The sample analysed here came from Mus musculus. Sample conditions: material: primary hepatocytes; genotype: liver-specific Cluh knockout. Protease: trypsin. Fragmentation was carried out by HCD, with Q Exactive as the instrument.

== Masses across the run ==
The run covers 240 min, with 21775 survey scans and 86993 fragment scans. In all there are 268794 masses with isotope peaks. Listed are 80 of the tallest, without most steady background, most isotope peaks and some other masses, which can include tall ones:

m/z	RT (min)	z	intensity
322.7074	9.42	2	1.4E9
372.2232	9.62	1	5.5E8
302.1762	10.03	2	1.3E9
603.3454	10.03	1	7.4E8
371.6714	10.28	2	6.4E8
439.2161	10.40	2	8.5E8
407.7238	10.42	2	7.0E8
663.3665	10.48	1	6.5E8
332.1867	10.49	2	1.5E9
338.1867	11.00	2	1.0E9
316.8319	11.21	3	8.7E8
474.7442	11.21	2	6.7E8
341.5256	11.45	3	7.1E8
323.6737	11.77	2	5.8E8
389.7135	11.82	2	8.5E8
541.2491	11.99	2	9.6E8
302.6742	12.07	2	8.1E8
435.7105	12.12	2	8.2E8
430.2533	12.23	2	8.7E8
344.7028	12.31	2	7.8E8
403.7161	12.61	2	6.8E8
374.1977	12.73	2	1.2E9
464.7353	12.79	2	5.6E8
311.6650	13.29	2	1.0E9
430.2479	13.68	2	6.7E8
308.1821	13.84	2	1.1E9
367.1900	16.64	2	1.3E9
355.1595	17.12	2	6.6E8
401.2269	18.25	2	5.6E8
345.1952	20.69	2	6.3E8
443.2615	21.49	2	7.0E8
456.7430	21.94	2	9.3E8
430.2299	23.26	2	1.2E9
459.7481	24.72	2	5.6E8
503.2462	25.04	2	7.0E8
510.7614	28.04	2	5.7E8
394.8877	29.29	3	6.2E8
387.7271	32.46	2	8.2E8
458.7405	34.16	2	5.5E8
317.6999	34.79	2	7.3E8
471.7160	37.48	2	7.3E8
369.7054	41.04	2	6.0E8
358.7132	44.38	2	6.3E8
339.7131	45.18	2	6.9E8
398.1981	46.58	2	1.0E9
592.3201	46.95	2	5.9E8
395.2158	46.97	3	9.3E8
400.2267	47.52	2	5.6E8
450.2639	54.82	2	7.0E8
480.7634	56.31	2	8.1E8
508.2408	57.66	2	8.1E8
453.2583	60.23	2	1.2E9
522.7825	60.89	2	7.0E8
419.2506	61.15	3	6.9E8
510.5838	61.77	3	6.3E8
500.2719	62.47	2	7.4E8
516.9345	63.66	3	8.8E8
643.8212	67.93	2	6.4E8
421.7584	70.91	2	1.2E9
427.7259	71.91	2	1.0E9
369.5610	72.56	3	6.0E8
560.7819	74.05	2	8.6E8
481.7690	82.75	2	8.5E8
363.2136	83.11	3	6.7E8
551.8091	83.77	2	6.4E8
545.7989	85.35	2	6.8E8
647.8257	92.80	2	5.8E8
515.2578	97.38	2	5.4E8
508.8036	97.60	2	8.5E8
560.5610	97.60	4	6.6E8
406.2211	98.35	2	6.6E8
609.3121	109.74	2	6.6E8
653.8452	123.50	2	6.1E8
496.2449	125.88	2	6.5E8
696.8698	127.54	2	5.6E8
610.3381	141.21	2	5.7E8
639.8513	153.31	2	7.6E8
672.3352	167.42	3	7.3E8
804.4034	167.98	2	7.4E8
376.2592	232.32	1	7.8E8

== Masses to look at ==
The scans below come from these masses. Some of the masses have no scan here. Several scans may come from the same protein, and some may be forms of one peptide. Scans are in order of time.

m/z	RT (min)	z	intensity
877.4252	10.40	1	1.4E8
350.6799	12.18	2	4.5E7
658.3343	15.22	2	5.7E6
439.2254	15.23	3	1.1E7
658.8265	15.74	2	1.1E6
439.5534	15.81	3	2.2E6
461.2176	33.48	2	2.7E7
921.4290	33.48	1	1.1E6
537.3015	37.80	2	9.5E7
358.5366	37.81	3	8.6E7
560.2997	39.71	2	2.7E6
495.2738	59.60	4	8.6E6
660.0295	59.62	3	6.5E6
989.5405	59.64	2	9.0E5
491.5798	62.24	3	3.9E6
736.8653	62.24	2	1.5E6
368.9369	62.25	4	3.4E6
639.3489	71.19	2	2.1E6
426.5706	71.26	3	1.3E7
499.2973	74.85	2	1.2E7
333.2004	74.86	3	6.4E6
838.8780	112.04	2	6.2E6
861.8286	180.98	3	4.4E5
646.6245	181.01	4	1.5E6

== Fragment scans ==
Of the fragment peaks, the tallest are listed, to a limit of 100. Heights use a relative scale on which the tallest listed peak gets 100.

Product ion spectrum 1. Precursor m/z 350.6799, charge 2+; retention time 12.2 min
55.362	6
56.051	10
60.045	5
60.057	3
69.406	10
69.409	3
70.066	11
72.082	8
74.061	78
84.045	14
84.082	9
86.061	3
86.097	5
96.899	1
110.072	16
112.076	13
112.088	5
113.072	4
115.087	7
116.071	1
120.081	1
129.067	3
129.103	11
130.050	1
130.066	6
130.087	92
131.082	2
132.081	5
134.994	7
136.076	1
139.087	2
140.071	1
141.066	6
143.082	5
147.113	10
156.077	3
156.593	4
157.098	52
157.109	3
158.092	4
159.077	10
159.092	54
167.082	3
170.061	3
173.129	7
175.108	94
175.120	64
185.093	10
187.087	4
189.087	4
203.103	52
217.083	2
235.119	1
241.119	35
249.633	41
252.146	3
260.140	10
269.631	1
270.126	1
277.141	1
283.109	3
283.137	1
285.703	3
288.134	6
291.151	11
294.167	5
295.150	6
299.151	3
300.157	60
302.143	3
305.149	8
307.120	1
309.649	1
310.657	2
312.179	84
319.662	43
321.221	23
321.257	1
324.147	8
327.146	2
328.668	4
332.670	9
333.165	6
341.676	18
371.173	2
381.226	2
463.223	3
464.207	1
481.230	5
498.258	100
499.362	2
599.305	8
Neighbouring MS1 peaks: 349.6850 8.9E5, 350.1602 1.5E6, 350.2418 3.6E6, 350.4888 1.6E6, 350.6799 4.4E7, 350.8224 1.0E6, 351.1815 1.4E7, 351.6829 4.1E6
Labelled peaks:
60.045	imm. S
70.066	imm. P
74.061	a1
175.108	a2
185.093	b2-H2O
203.103	b2
300.157	y3
341.676	precursor-H2O++
498.258	b5
599.305	y6
Match: TTTPPPS
How sure: likely
Alternatives: n/a
Source protein: Neurobeachin like 1 (Nbeal1, E9PYP2), if the peptide is right

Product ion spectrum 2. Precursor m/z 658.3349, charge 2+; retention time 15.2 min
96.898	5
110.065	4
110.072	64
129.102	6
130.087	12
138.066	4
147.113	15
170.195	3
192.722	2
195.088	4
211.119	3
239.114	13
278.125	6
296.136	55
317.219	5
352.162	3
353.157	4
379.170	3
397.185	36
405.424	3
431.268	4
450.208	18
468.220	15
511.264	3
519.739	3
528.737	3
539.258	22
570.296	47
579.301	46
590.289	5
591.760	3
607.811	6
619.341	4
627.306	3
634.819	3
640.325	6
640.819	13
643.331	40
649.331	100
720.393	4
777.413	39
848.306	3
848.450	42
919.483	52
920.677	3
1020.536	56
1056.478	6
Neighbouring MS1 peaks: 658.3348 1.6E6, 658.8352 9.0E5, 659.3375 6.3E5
Labelled peaks:
110.072	imm. H
129.102	y1-H2O
130.087	y1-NH3
147.113	y1
195.088	int(GH)
211.119	int(HT-CO)
239.114	int(HT)
278.125	b3-H2O
296.136	b3
317.219	y3
379.170	b4-H2O
397.185	b4
431.268	y4
450.208	b5-H2O
468.220	b5
511.264	a6
519.739	b12-H2O++
528.737	b12++
539.258	b6
570.296	y12-H2O++
579.301	y12++
607.811	y13++
619.341	y6
649.331	precursor-H2O++
720.393	y7
777.413	y8
848.450	y9
919.483	y10
1020.536	y11
1056.478	b12
Match: TGHTAAGTSTNGIK
How sure: near certain
Alternatives: n/a
Source protein: N(4)-(beta-N-acetylglucosaminyl)-L-asparaginase (Aga, Q64191)

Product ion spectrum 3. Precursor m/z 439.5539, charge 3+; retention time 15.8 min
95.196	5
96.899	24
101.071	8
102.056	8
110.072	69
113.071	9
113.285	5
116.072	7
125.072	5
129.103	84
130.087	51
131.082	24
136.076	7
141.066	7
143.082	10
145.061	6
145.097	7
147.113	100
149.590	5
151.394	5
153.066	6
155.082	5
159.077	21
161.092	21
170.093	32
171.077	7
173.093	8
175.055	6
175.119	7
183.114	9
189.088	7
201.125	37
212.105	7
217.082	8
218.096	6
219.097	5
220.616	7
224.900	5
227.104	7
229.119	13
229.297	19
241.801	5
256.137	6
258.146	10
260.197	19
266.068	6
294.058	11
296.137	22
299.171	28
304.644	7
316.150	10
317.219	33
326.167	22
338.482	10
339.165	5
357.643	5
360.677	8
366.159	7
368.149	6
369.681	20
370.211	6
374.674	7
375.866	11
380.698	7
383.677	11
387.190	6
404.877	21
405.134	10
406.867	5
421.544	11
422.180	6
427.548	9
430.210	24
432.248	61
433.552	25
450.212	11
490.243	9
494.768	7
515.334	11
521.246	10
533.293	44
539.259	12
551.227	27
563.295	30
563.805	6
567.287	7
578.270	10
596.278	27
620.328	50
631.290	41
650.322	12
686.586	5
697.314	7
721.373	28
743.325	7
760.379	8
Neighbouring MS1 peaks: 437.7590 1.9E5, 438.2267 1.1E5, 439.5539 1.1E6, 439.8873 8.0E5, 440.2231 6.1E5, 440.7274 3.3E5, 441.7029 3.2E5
Against scan 2, this peptide measures about 0.98 Da heavier. The peaks in common include that scan's b3, b6, y1 and y3. Shifted by that mass: that scan's y4 to 432.248, y6 to 620.328, y7 to 721.373.
Labelled peaks:
110.072	imm. H
129.103	y1-H2O
130.087	y1-NH3
131.082	a2
141.066	b2-H2O
143.082	int(AA)
145.097	int(TA-CO)
147.113	y1
155.082	int(TA-H2O)
159.077	b2
161.092	int(TS-CO)
171.077	int(TS-H2O)
173.093	int(TA)
189.088	int(TS)
217.082	int(TN(deam))
258.146	y5-H2O++
260.197	y2
296.137	b3
317.219	y3
380.698	y8-H2O++
383.677	b9-H2O++
387.190	int(TN(deam)GI)
432.248	y4
433.552	precursor-H2O+++
450.212	b5-H2O
521.246	b6-H2O
533.293	y5
539.259	b6
578.270	b7-H2O
596.278	b7
620.328	y6
721.373	y7
760.379	y8-H2O
Match: TGHTAAGTSTN(deam)GIK
How sure: near certain
Alternatives: n/a
Source protein: N(4)-(beta-N-acetylglucosaminyl)-L-asparaginase (Aga, Q64191)

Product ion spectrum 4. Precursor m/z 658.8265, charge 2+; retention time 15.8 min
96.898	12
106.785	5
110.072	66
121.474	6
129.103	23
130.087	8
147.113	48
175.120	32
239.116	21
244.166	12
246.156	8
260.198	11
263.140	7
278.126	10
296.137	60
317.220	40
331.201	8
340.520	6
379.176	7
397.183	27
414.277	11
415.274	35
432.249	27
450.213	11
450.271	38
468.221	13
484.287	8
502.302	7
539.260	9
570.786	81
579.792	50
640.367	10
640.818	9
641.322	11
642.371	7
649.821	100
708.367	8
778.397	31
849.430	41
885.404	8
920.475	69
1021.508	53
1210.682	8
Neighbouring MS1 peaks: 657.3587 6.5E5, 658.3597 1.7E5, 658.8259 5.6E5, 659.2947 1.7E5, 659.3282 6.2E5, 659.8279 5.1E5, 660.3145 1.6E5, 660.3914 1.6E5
The same neutral mass as scan 3, at another charge and at about the same time. Recurring here: that scan's b3, b6, y1, y2, y3 and y4.
Labelled peaks:
110.072	imm. H
129.103	y1-H2O
130.087	y1-NH3
147.113	y1
239.116	int(HT)
260.198	y2
278.126	b3-H2O
296.137	b3
317.220	y3
379.176	b4-H2O
397.183	b4
432.249	y4
450.213	b5-H2O
468.221	b5
539.260	b6
570.786	y12-H2O++
579.792	y12++
649.821	precursor-H2O++
778.397	y8
849.430	y9
885.404	b10
920.475	y10
1021.508	y11
Match: TGHTAAGTSTN(deam)GIK
How sure: near certain
Alternatives: n/a
Source protein: N(4)-(beta-N-acetylglucosaminyl)-L-asparaginase (Aga, Q64191)

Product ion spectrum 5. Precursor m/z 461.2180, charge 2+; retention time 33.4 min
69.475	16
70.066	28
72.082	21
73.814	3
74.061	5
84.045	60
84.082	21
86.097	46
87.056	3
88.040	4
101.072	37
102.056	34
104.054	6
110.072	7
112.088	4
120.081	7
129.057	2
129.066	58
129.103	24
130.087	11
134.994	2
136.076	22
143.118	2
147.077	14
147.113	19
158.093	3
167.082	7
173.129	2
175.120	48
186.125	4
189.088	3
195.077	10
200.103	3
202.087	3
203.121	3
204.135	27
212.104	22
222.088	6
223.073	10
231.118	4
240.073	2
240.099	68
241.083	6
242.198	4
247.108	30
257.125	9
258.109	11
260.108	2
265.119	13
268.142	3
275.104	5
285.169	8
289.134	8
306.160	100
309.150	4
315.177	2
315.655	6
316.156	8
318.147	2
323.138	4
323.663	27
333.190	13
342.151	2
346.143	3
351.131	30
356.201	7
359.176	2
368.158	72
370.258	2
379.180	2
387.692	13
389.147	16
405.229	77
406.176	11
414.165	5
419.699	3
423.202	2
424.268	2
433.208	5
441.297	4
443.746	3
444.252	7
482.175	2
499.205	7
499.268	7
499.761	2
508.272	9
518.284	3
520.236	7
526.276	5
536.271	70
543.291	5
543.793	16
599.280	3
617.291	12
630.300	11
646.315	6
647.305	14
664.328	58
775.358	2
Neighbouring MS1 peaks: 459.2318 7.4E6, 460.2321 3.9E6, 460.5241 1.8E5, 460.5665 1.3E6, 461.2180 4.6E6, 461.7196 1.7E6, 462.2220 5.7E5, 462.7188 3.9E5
Labelled peaks:
72.082	imm. V
84.045	imm. E-H2O
101.072	imm. Q
102.056	a1
104.054	imm. M
112.088	imm. R-NH3
158.093	y1-NH3
175.120	y1
203.121	int(MV-CO)
231.118	int(MV)
240.099	b2-H2O
241.083	b2-NH3
257.125	int(QQ)
258.109	b2
260.108	int(QM)
289.134	y2-NH3
306.160	y2
359.176	int(QMV)
368.158	b3-H2O
405.229	y3
536.271	y4
647.305	y5-NH3
664.328	y5
775.358	y6-NH3
Match: EQQMVMR
How sure: near certain
Alternatives: n/a
Source protein: Protein transport protein Sec61 subunit alpha isoform 1 (Sec61a1, P61620) (or a close relative)

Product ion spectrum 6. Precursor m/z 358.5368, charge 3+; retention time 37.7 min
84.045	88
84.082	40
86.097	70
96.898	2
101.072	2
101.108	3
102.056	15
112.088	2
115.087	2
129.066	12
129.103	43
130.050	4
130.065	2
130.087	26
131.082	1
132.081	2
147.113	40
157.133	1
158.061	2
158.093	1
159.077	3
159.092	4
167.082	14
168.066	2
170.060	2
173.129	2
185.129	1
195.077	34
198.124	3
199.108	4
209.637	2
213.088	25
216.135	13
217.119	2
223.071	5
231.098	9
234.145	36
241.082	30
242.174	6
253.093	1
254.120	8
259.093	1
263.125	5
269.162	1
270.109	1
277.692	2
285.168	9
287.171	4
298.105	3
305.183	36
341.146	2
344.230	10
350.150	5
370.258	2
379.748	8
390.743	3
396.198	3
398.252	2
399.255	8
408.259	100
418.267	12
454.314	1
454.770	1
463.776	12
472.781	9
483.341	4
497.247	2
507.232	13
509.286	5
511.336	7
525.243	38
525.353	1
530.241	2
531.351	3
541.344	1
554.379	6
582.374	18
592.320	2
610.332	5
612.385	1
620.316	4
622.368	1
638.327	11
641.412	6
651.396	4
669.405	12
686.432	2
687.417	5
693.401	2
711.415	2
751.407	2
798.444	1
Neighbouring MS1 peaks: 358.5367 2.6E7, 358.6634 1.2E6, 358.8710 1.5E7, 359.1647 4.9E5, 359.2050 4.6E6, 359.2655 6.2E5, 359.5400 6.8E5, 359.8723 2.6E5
Labelled peaks:
84.045	imm. E-H2O
84.082	imm. K-NH3
86.097	imm. L/I
101.072	int(GA-CO)
101.108	imm. K
102.056	a1
112.088	imm. R-NH3
129.066	int(GA)
129.103	y1-H2O
130.087	y1-NH3
131.082	int(AS-CO)
147.113	y1
157.133	int(LA-CO)
159.077	int(AS)
185.129	int(LA)
209.637	y4++
216.135	y2-H2O
217.119	y2-NH3
231.098	a2
234.145	y2
241.082	b2-H2O
259.093	b2
263.125	b5-H2O++
285.168	int(GAR)
287.171	y3-H2O
298.105	b3-H2O
305.183	y3
344.230	y6++
379.748	y7++
398.252	int(GARL)
399.255	y8-H2O++
408.259	y8++
418.267	y4
454.314	int(ARLL)
463.776	y9-H2O++
472.781	y9++
525.243	b5-H2O
531.351	y5
638.327	b6-H2O
751.407	b7-H2O
Match: EEGARLLASK
How sure: near certain
Alternatives: n/a
Source protein: Translocon-associated protein subunit beta (Ssr2, Q9CPW5)

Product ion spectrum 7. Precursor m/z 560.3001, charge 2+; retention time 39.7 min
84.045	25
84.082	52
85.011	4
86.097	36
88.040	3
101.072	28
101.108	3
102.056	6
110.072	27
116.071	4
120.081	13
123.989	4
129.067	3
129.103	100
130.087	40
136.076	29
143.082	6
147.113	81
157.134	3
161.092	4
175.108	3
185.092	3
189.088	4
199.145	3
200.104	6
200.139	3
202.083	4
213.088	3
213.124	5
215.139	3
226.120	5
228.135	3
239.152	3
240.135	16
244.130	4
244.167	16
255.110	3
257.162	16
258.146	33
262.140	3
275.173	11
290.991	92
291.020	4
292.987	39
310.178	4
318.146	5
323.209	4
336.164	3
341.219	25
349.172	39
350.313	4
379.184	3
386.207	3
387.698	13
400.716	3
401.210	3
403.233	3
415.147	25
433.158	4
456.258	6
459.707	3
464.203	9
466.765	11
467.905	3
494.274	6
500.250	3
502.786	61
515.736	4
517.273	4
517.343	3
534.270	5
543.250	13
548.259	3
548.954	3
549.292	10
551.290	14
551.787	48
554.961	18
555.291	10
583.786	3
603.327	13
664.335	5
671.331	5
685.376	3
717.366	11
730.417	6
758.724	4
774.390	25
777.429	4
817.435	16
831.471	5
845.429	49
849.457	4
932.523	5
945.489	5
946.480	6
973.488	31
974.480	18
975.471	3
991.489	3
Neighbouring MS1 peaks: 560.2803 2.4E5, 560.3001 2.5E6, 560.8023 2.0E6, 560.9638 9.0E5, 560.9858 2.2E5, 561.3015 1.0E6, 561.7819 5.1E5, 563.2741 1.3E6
Labelled peaks:
84.045	imm. Q-NH3
84.082	imm. K-NH3
86.097	imm. L/I
88.040	a1
101.072	imm. Q
101.108	imm. K
120.081	imm. F
129.103	y1-H2O
130.087	y1-NH3
147.113	y1
255.110	b2-NH3
257.162	y2-H2O
258.146	y2-NH3
275.173	y2
379.184	b7-NH3++
386.207	y4-NH3
387.698	b7++
403.233	y4
456.258	b4
494.274	y9-NH3++
500.250	y5-NH3
502.786	y9++
517.273	y5
551.290	precursor-H2O++
551.787	precursor-NH3++
603.327	b5
664.335	y6
717.366	b6
774.390	b7
777.429	y7
817.435	a8
845.429	b8
945.489	a9
973.488	b9
Match: DRALFNGAQK
How sure: near certain
Alternatives: n/a
Source protein: Protein transport protein Sec61 subunit alpha isoform 1 (Sec61a1, P61620) (or a close relative)

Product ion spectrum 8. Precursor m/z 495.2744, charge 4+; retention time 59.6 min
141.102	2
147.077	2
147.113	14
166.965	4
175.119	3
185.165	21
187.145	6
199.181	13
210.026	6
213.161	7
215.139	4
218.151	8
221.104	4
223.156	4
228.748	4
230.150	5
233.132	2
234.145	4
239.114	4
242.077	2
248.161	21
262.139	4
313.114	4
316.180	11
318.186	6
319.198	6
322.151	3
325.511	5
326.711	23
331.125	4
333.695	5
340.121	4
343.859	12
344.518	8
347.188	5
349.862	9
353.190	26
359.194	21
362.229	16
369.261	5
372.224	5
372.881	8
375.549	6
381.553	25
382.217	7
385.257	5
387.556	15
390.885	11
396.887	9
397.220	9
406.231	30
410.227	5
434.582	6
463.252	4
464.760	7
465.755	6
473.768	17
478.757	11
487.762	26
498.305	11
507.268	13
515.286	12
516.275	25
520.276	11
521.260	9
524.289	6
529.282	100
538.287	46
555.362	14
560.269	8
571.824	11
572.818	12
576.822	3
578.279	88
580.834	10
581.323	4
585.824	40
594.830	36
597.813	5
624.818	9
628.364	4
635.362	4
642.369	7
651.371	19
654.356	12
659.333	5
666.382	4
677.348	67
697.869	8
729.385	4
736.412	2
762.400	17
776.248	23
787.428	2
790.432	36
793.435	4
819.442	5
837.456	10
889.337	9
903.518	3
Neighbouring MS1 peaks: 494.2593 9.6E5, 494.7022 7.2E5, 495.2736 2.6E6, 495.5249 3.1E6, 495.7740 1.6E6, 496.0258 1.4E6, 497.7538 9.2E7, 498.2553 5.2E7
Labelled peaks:
147.113	y1
185.165	int(VL-CO)
187.145	int(TL-CO)
213.161	int(VL)
215.139	int(TL)
221.104	int(HT-H2O)
230.150	y2-H2O
239.114	int(HT)
248.161	y2
318.186	b5++
319.198	y3
325.511	b8+++
331.125	int(GDSA)
359.194	b9+++
369.261	b3
396.887	b10+++
397.220	b10+++ 13C
406.231	y4
410.227	b7-H2O++
434.582	b11+++
478.757	b8-H2O++
487.762	b8++
498.305	b4
521.260	y5
529.282	b9-H2O++
538.287	b9++
560.269	y6-H2O
578.279	y6
585.824	b10-H2O++
594.830	b10++
635.362	b5
642.369	b11-H2O++
651.371	b11++
659.333	y7-H2O
677.348	y7
736.412	b6
790.432	y8
819.442	b7-H2O
837.456	b7
903.518	y9
Match: RVLEHTTHTLLVGDSATK
How sure: near certain
Alternatives: n/a
Source protein: N(4)-(beta-N-acetylglucosaminyl)-L-asparaginase (Aga, Q64191)

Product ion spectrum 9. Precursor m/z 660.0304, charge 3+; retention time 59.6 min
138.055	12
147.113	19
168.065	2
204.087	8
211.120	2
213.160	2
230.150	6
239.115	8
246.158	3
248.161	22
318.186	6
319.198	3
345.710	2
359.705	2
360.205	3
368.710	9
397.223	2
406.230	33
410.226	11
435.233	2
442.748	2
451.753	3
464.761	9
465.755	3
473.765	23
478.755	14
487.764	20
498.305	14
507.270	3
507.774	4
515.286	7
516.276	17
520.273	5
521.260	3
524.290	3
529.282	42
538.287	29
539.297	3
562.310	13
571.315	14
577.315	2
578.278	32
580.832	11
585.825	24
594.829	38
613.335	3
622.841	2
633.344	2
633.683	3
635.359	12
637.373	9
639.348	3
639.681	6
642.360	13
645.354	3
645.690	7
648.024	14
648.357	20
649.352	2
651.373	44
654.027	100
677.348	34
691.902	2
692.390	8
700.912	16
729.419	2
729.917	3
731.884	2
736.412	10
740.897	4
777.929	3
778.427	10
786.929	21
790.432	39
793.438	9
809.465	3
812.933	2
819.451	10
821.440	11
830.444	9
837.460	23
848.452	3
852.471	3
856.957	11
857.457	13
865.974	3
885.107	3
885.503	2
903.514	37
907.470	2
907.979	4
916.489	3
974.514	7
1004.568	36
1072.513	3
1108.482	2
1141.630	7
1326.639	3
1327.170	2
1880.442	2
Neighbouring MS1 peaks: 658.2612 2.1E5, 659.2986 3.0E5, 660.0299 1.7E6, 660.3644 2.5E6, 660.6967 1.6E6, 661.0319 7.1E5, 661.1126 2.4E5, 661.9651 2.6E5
The same neutral mass as scan 8, at another charge and at about the same time. Recurring here: scan 8's y2, y3, y4, y5, y6, y7, y8 and y9.
Labelled peaks:
147.113	y1
211.120	int(HT-CO)
213.160	int(VL)
230.150	y2-H2O
239.115	int(HT)
248.161	y2
318.186	b5++
319.198	y3
359.705	b6-H2O++
368.710	b6++
406.230	y4
410.226	b7-H2O++
478.755	b8-H2O++
487.764	b8++
498.305	b4
521.260	y5
529.282	b9-H2O++
538.287	b9++
562.310	y11-H2O++
571.315	y11++
578.278	y6
585.825	b10-H2O++
594.829	b10++
635.359	b5
642.360	b11-H2O++
651.373	b11++
654.027	precursor-H2O+++
677.348	y7
691.902	b12-H2O++
692.390	b12-NH3++
700.912	b12++
729.419	b13++
729.917	b13++ 13C
731.884	y14-H2O++
736.412	b6
740.897	y14++
777.929	b14-H2O++
786.929	b14++
790.432	y8
809.465	a7
819.451	b7-H2O
821.440	b15-H2O++
830.444	b15++
837.460	b7
856.957	b16-H2O++
857.457	b16-NH3++
865.974	b16++
885.503	y9-H2O
903.514	y9
907.979	b17-NH3++
916.489	b17++
974.514	b8
1004.568	y10
1141.630	y11
Match: RVLEHTTHTLLVGDSATK
How sure: near certain
Alternatives: n/a
Source protein: N(4)-(beta-N-acetylglucosaminyl)-L-asparaginase (Aga, Q64191)

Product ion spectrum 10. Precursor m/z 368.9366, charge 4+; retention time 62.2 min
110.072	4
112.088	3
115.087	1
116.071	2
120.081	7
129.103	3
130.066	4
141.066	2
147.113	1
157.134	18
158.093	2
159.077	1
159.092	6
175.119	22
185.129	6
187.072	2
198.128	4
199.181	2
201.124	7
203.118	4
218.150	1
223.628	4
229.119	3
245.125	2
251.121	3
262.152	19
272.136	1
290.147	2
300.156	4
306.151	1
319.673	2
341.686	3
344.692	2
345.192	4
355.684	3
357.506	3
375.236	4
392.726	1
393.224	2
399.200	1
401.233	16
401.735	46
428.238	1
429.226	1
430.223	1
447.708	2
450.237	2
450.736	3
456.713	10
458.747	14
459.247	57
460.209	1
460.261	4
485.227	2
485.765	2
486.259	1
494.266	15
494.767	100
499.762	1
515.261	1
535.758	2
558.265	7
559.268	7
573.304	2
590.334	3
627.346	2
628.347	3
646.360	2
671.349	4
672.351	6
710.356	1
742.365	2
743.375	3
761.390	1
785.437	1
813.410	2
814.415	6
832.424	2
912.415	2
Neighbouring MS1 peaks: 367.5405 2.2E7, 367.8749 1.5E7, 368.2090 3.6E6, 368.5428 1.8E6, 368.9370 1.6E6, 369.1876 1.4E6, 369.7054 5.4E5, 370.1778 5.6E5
Labelled peaks:
110.072	imm. H
112.088	imm. R-NH3
158.093	y1-NH3
159.092	imm. W
175.119	y1
245.125	y2-NH3
262.152	y2
345.192	b3
355.684	b6++
375.236	y3
399.200	b7++
447.708	b8-H2O++
456.713	b8++
573.304	b5
710.356	b6
912.415	b8
Match: TSRDLHSDWLSR
How sure: near certain
Alternatives: n/a
Source protein: N(4)-(beta-N-acetylglucosaminyl)-L-asparaginase (Aga, Q64191)

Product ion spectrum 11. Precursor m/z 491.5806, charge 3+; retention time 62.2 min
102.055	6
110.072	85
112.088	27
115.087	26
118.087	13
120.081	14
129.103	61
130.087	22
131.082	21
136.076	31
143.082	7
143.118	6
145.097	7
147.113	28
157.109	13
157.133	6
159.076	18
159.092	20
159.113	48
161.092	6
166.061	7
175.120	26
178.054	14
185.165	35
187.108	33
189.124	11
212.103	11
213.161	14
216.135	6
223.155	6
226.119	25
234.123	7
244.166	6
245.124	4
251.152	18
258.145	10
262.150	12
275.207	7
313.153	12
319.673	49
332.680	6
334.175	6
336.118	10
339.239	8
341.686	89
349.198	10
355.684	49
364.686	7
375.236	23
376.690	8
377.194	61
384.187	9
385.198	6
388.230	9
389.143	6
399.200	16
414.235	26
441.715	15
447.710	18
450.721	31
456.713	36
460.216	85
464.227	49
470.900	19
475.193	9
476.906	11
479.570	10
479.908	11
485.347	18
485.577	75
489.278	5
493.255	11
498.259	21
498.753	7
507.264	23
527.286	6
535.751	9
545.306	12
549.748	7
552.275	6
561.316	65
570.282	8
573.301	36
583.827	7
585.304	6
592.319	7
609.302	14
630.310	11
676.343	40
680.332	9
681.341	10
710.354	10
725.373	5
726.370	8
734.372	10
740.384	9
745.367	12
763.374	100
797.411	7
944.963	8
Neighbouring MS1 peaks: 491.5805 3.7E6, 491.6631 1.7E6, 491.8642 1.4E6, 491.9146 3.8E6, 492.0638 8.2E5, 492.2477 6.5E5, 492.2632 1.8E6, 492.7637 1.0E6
The same neutral mass as scan 10, at another charge and at about the same time. Recurring here: that scan's b5, b6, b6++, b7++, b8++, y1, y2 and y3.
Labelled peaks:
110.072	imm. H
112.088	imm. R-NH3
157.109	y1-H2O
159.092	imm. W
161.092	a2
175.120	y1
223.155	int(LH-CO)
245.124	y2-NH3
251.152	int(LH)
262.150	y2
355.684	b6++
375.236	y3
389.143	int(SDW)
399.200	b7++
441.715	y7-H2O++
447.710	b8-H2O++
450.721	y7++
456.713	b8++
460.216	b4
485.577	precursor-H2O+++
498.259	y8-H2O++
498.753	y8-NH3++
507.264	y8++
545.306	a5
549.748	b9++
561.316	y4
573.301	b5
676.343	y5
710.354	b6
745.367	y6-H2O
763.374	y6
Match: TSRDLHSDWLSR
How sure: near certain
Alternatives: n/a
Source protein: N(4)-(beta-N-acetylglucosaminyl)-L-asparaginase (Aga, Q64191)

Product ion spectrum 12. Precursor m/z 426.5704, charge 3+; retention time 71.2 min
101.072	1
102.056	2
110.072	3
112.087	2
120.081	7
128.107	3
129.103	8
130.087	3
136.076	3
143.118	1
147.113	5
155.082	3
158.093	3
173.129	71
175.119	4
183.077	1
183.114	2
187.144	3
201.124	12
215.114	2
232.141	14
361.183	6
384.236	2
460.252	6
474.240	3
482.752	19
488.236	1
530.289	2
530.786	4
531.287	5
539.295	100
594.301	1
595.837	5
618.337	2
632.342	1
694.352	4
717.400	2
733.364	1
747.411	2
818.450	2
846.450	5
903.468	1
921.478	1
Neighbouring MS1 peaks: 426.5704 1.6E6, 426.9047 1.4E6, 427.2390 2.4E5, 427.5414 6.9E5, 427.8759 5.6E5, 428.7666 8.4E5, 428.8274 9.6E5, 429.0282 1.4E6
Labelled peaks:
102.056	imm. E
112.087	imm. R-NH3
136.076	imm. Y
158.093	y1-NH3
173.129	a2
175.119	y1
183.114	b2-H2O
201.124	b2
215.114	y2-NH3
232.141	y2
361.183	y3
384.236	int(LNR)
460.252	y4
474.240	y8-NH3++
482.752	y8++
530.289	y9-H2O++
530.786	y9-NH3++
531.287	y5
539.295	y9++
595.837	y10++
694.352	y6
747.411	b6
818.450	b7
Match: SLLNRYAVEGR
How sure: near certain
Alternatives: n/a
Source protein: Translocon-associated protein subunit beta (Ssr2, Q9CPW5)

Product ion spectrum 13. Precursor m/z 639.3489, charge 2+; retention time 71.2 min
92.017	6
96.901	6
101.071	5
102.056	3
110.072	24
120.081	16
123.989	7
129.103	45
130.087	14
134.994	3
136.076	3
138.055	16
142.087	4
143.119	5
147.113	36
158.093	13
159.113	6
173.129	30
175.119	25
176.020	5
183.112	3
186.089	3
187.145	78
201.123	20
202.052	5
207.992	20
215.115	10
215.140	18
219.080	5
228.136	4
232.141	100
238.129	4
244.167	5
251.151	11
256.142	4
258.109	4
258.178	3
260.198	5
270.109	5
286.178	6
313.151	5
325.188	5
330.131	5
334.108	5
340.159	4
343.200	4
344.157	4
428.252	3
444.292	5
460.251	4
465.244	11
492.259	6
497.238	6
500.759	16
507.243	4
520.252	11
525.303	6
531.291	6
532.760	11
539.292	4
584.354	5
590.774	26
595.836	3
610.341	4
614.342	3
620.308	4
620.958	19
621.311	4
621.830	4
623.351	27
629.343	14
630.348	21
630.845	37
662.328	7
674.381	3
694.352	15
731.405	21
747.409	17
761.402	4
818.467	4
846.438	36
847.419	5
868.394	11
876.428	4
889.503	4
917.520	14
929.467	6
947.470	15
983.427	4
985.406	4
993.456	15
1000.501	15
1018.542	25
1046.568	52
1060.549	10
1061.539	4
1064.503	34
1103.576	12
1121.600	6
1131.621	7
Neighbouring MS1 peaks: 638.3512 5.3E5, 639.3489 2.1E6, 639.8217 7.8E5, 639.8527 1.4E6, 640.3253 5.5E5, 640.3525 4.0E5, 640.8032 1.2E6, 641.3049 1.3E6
Same neutral mass as scan 12, in a different charge state and at about the same time. The peaks in common include scan 12's b6, y1, y2, y4, y5, y6, y9++ and y10++.
Labelled peaks:
102.056	imm. E
136.076	imm. Y
158.093	y1-NH3
173.129	a2
175.119	y1
183.112	b2-H2O
201.123	b2
215.115	y2-NH3
232.141	y2
344.157	y3-NH3
428.252	b4
460.251	y4
531.291	y5
539.292	y9++
584.354	b5
595.836	y10++
630.348	precursor-H2O++
630.845	precursor-NH3++
694.352	y6
747.409	b6
917.520	b8
947.470	y8-NH3
1046.568	b9
1060.549	y9-NH3
1103.576	b10
Match: SLLNRYAVEGR
How sure: very likely
Alternatives: n/a
Source protein: Translocon-associated protein subunit beta (Ssr2, Q9CPW5)

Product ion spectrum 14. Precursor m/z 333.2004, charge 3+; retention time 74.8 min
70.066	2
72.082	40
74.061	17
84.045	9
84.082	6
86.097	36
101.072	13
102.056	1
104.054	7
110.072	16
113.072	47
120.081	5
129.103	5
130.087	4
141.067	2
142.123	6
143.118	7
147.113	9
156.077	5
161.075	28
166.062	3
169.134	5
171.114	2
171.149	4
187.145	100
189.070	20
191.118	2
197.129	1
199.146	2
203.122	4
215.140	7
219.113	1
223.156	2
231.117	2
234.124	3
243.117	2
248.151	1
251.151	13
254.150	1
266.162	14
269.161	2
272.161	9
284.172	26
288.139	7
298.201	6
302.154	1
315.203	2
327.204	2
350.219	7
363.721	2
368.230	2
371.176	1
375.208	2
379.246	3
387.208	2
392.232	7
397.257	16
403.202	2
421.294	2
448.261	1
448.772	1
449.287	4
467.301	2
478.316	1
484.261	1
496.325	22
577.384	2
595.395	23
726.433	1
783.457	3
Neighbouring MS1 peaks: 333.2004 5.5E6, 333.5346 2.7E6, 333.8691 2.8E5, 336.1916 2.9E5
Labelled peaks:
72.082	imm. V
74.061	y1++
84.082	imm. K-NH3
86.097	imm. L/I
104.054	imm. M
110.072	imm. H
129.103	y1-H2O
130.087	y1-NH3
143.118	int(IG-CO)
147.113	y1
161.075	int(GM-CO)
171.114	int(IG)
171.149	int(VV-CO)
187.145	a2
189.070	int(GM)
197.129	b2-H2O
199.146	int(VV)
203.122	int(MV-CO)
215.140	b2
223.156	int(IH-CO)
231.117	int(MV)
251.151	int(IH)
254.150	b3-H2O
266.162	y2-H2O
272.161	b3
284.172	y2
288.139	int(GMV)
298.201	y5++
302.154	int(IGM)
350.219	int(VIH)
363.721	y6++
375.208	a4
379.246	y3-H2O
387.208	int(GMVV)
392.232	y7++
397.257	y3
403.202	b4
448.772	y8++
449.287	int(VVIH)
478.316	y4-H2O
484.261	b5-H2O
496.325	y4
595.395	y5
726.433	y6
783.457	y7
Match: TIGMVVIHK
How sure: near certain
Alternatives: n/a
Source protein: N(4)-(beta-N-acetylglucosaminyl)-L-asparaginase (Aga, Q64191)

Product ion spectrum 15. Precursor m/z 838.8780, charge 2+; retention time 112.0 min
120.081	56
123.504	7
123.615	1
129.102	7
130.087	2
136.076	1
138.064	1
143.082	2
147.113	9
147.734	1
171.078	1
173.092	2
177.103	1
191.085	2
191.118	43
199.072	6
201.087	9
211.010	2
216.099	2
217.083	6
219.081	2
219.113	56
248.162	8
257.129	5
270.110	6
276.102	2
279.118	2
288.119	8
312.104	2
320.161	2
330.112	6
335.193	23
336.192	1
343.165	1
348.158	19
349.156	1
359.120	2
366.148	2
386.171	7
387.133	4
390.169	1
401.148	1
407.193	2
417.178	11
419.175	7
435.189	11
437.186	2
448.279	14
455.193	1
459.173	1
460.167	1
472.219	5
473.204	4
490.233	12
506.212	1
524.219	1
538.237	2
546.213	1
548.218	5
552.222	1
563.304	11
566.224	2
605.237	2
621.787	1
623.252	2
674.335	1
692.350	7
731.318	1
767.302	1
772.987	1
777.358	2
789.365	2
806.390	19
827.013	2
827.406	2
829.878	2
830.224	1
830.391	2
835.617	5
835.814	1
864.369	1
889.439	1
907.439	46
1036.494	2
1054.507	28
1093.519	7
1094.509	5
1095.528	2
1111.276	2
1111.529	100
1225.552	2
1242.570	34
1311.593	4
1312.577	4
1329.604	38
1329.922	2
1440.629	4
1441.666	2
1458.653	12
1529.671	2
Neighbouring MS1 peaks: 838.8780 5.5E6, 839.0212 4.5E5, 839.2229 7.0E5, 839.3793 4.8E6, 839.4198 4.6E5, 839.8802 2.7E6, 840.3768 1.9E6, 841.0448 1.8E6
Labelled peaks:
120.081	imm. F
129.102	y1-H2O
130.087	y1-NH3
147.113	y1
173.092	int(AE-CO)
191.085	int(SM-CO)
191.118	a2
199.072	int(ES-H2O)
201.087	int(AE)
216.099	int(TN)
217.083	int(ES)
219.081	int(SM)
219.113	b2
248.162	y2
270.110	int(AES-H2O)
276.102	int(SMG)
288.119	int(AES)
320.161	a3
335.193	y3
348.158	b3
359.120	int(NED)
407.193	a4
417.178	b4-H2O
435.189	b4
437.186	int(MGFT)
448.279	y4
460.167	int(TNED)
538.237	a5
548.218	b5-H2O
563.304	y5
566.224	b5
605.237	b6-H2O
621.787	y11++
623.252	b6
674.335	y6-H2O
692.350	y6
789.365	y7-NH3
806.390	y7
829.878	precursor-H2O++
889.439	y8-H2O
907.439	y8
1036.494	y9-H2O
1054.507	y9
1093.519	y10-H2O
1094.509	y10-NH3
1111.529	y10
1225.552	y11-NH3
1242.570	y11
1311.593	y12-H2O
1312.577	y12-NH3
1329.604	y12
1440.629	y13-H2O
1458.653	y13
1529.671	y14
Match: FAESMGFTNEDLSTK
How sure: near certain
Alternatives: n/a
Source protein: N(4)-(beta-N-acetylglucosaminyl)-L-asparaginase (Aga, Q64191)

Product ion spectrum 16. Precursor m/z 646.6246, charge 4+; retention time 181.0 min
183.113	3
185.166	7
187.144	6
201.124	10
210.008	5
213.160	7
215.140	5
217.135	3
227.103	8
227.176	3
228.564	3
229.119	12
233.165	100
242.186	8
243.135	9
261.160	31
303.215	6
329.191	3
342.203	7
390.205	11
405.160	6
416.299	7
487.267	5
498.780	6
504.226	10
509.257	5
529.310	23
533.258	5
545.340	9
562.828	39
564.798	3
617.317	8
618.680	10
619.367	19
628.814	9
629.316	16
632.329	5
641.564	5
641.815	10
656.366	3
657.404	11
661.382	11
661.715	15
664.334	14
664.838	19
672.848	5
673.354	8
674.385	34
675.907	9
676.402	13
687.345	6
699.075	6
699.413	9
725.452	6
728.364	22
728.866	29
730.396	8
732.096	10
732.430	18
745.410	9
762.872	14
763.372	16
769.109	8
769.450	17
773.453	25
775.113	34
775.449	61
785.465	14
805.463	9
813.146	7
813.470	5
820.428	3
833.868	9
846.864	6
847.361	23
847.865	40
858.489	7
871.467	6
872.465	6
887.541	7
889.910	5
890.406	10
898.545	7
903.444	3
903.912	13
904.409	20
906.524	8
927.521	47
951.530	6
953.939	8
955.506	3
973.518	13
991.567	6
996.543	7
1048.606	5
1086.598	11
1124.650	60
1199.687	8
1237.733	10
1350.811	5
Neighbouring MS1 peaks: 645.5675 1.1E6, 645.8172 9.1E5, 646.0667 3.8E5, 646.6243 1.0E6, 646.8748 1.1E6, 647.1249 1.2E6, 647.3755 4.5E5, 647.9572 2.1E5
Labelled peaks:
233.165	a2
261.160	b2
303.215	y2
342.203	int(LEV)
390.205	b3
405.160	int(PFC(cam))
504.226	int(PFC(cam)V)
529.310	y4
533.258	int(KPFC(cam))
562.828	y9++
617.317	int(PFC(cam)VI)
618.680	y15+++
619.367	y10++
657.404	y5
661.382	y16+++
661.715	y16+++ 13C
675.907	y11++
699.075	y17+++
699.413	y17+++ 13C
725.452	y12++
730.396	int(PFC(cam)VIL)
732.096	y18+++
732.430	y18+++ 13C
775.113	y19+++
775.449	y19+++ 13C
785.465	y6
805.463	y13++
898.545	y7
927.521	y15++
991.567	y16++
1124.650	y9
1237.733	y10
1350.811	y11
Match: FLEVIKPFC(cam)VILPEIQKPERK
How sure: near certain
Alternatives: n/a
Source protein: Protein transport protein Sec61 subunit alpha isoform 1 (Sec61a1, P61620)

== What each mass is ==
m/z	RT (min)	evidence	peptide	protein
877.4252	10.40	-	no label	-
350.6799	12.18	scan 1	TTTPPPS (uncertain)	Nbeal1, if the peptide is right
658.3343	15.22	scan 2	TGHTAAGTSTNGIK	Aga
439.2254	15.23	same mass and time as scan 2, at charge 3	TGHTAAGTSTNGIK	Aga
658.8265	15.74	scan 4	TGHTAAGTSTN(deam)GIK	Aga
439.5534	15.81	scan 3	TGHTAAGTSTN(deam)GIK	Aga
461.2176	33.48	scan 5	EQQMVMR	Sec61a1 (or a close relative)
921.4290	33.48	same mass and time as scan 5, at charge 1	EQQMVMR	Sec61a1 (or a close relative)
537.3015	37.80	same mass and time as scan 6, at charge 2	EEGARLLASK	Ssr2
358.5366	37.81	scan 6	EEGARLLASK	Ssr2
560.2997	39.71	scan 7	DRALFNGAQK	Sec61a1 (or a close relative)
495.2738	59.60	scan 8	RVLEHTTHTLLVGDSATK	Aga
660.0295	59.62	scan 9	RVLEHTTHTLLVGDSATK	Aga
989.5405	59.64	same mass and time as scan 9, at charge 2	RVLEHTTHTLLVGDSATK	Aga
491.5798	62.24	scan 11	TSRDLHSDWLSR	Aga
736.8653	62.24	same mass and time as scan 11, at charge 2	TSRDLHSDWLSR	Aga
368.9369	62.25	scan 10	TSRDLHSDWLSR	Aga
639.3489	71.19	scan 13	SLLNRYAVEGR	Ssr2
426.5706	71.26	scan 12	SLLNRYAVEGR	Ssr2
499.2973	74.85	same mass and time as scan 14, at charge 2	TIGMVVIHK	Aga
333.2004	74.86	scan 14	TIGMVVIHK	Aga
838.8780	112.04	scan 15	FAESMGFTNEDLSTK	Aga
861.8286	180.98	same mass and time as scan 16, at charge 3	FLEVIKPFC(cam)VILPEIQKPERK	Sec61a1
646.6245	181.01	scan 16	FLEVIKPFC(cam)VILPEIQKPERK	Sec61a1

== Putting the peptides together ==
- Scans 2, 3, 4, 8, 9, 10, 11, 14 and 15: 5 peptides of N(4)-(beta-N-acetylglucosaminyl)-L-asparaginase (Aga, Q64191). These scans cover residues 117-161 and 206-228 of its 346 residues.
- Scans 5, 7 and 16: 3 peptides of Protein transport protein Sec61 subunit alpha isoform 1 (Sec61a1, P61620). These scans cover residues 5-25, 108-117 and 396-402 of its 476 residues. 2 of the peptides could also come from a close relative.
- Scans 6, 12 and 13: 2 peptides of Translocon-associated protein subunit beta (Ssr2, Q9CPW5). These scans cover residues 18-38 of its 183 residues.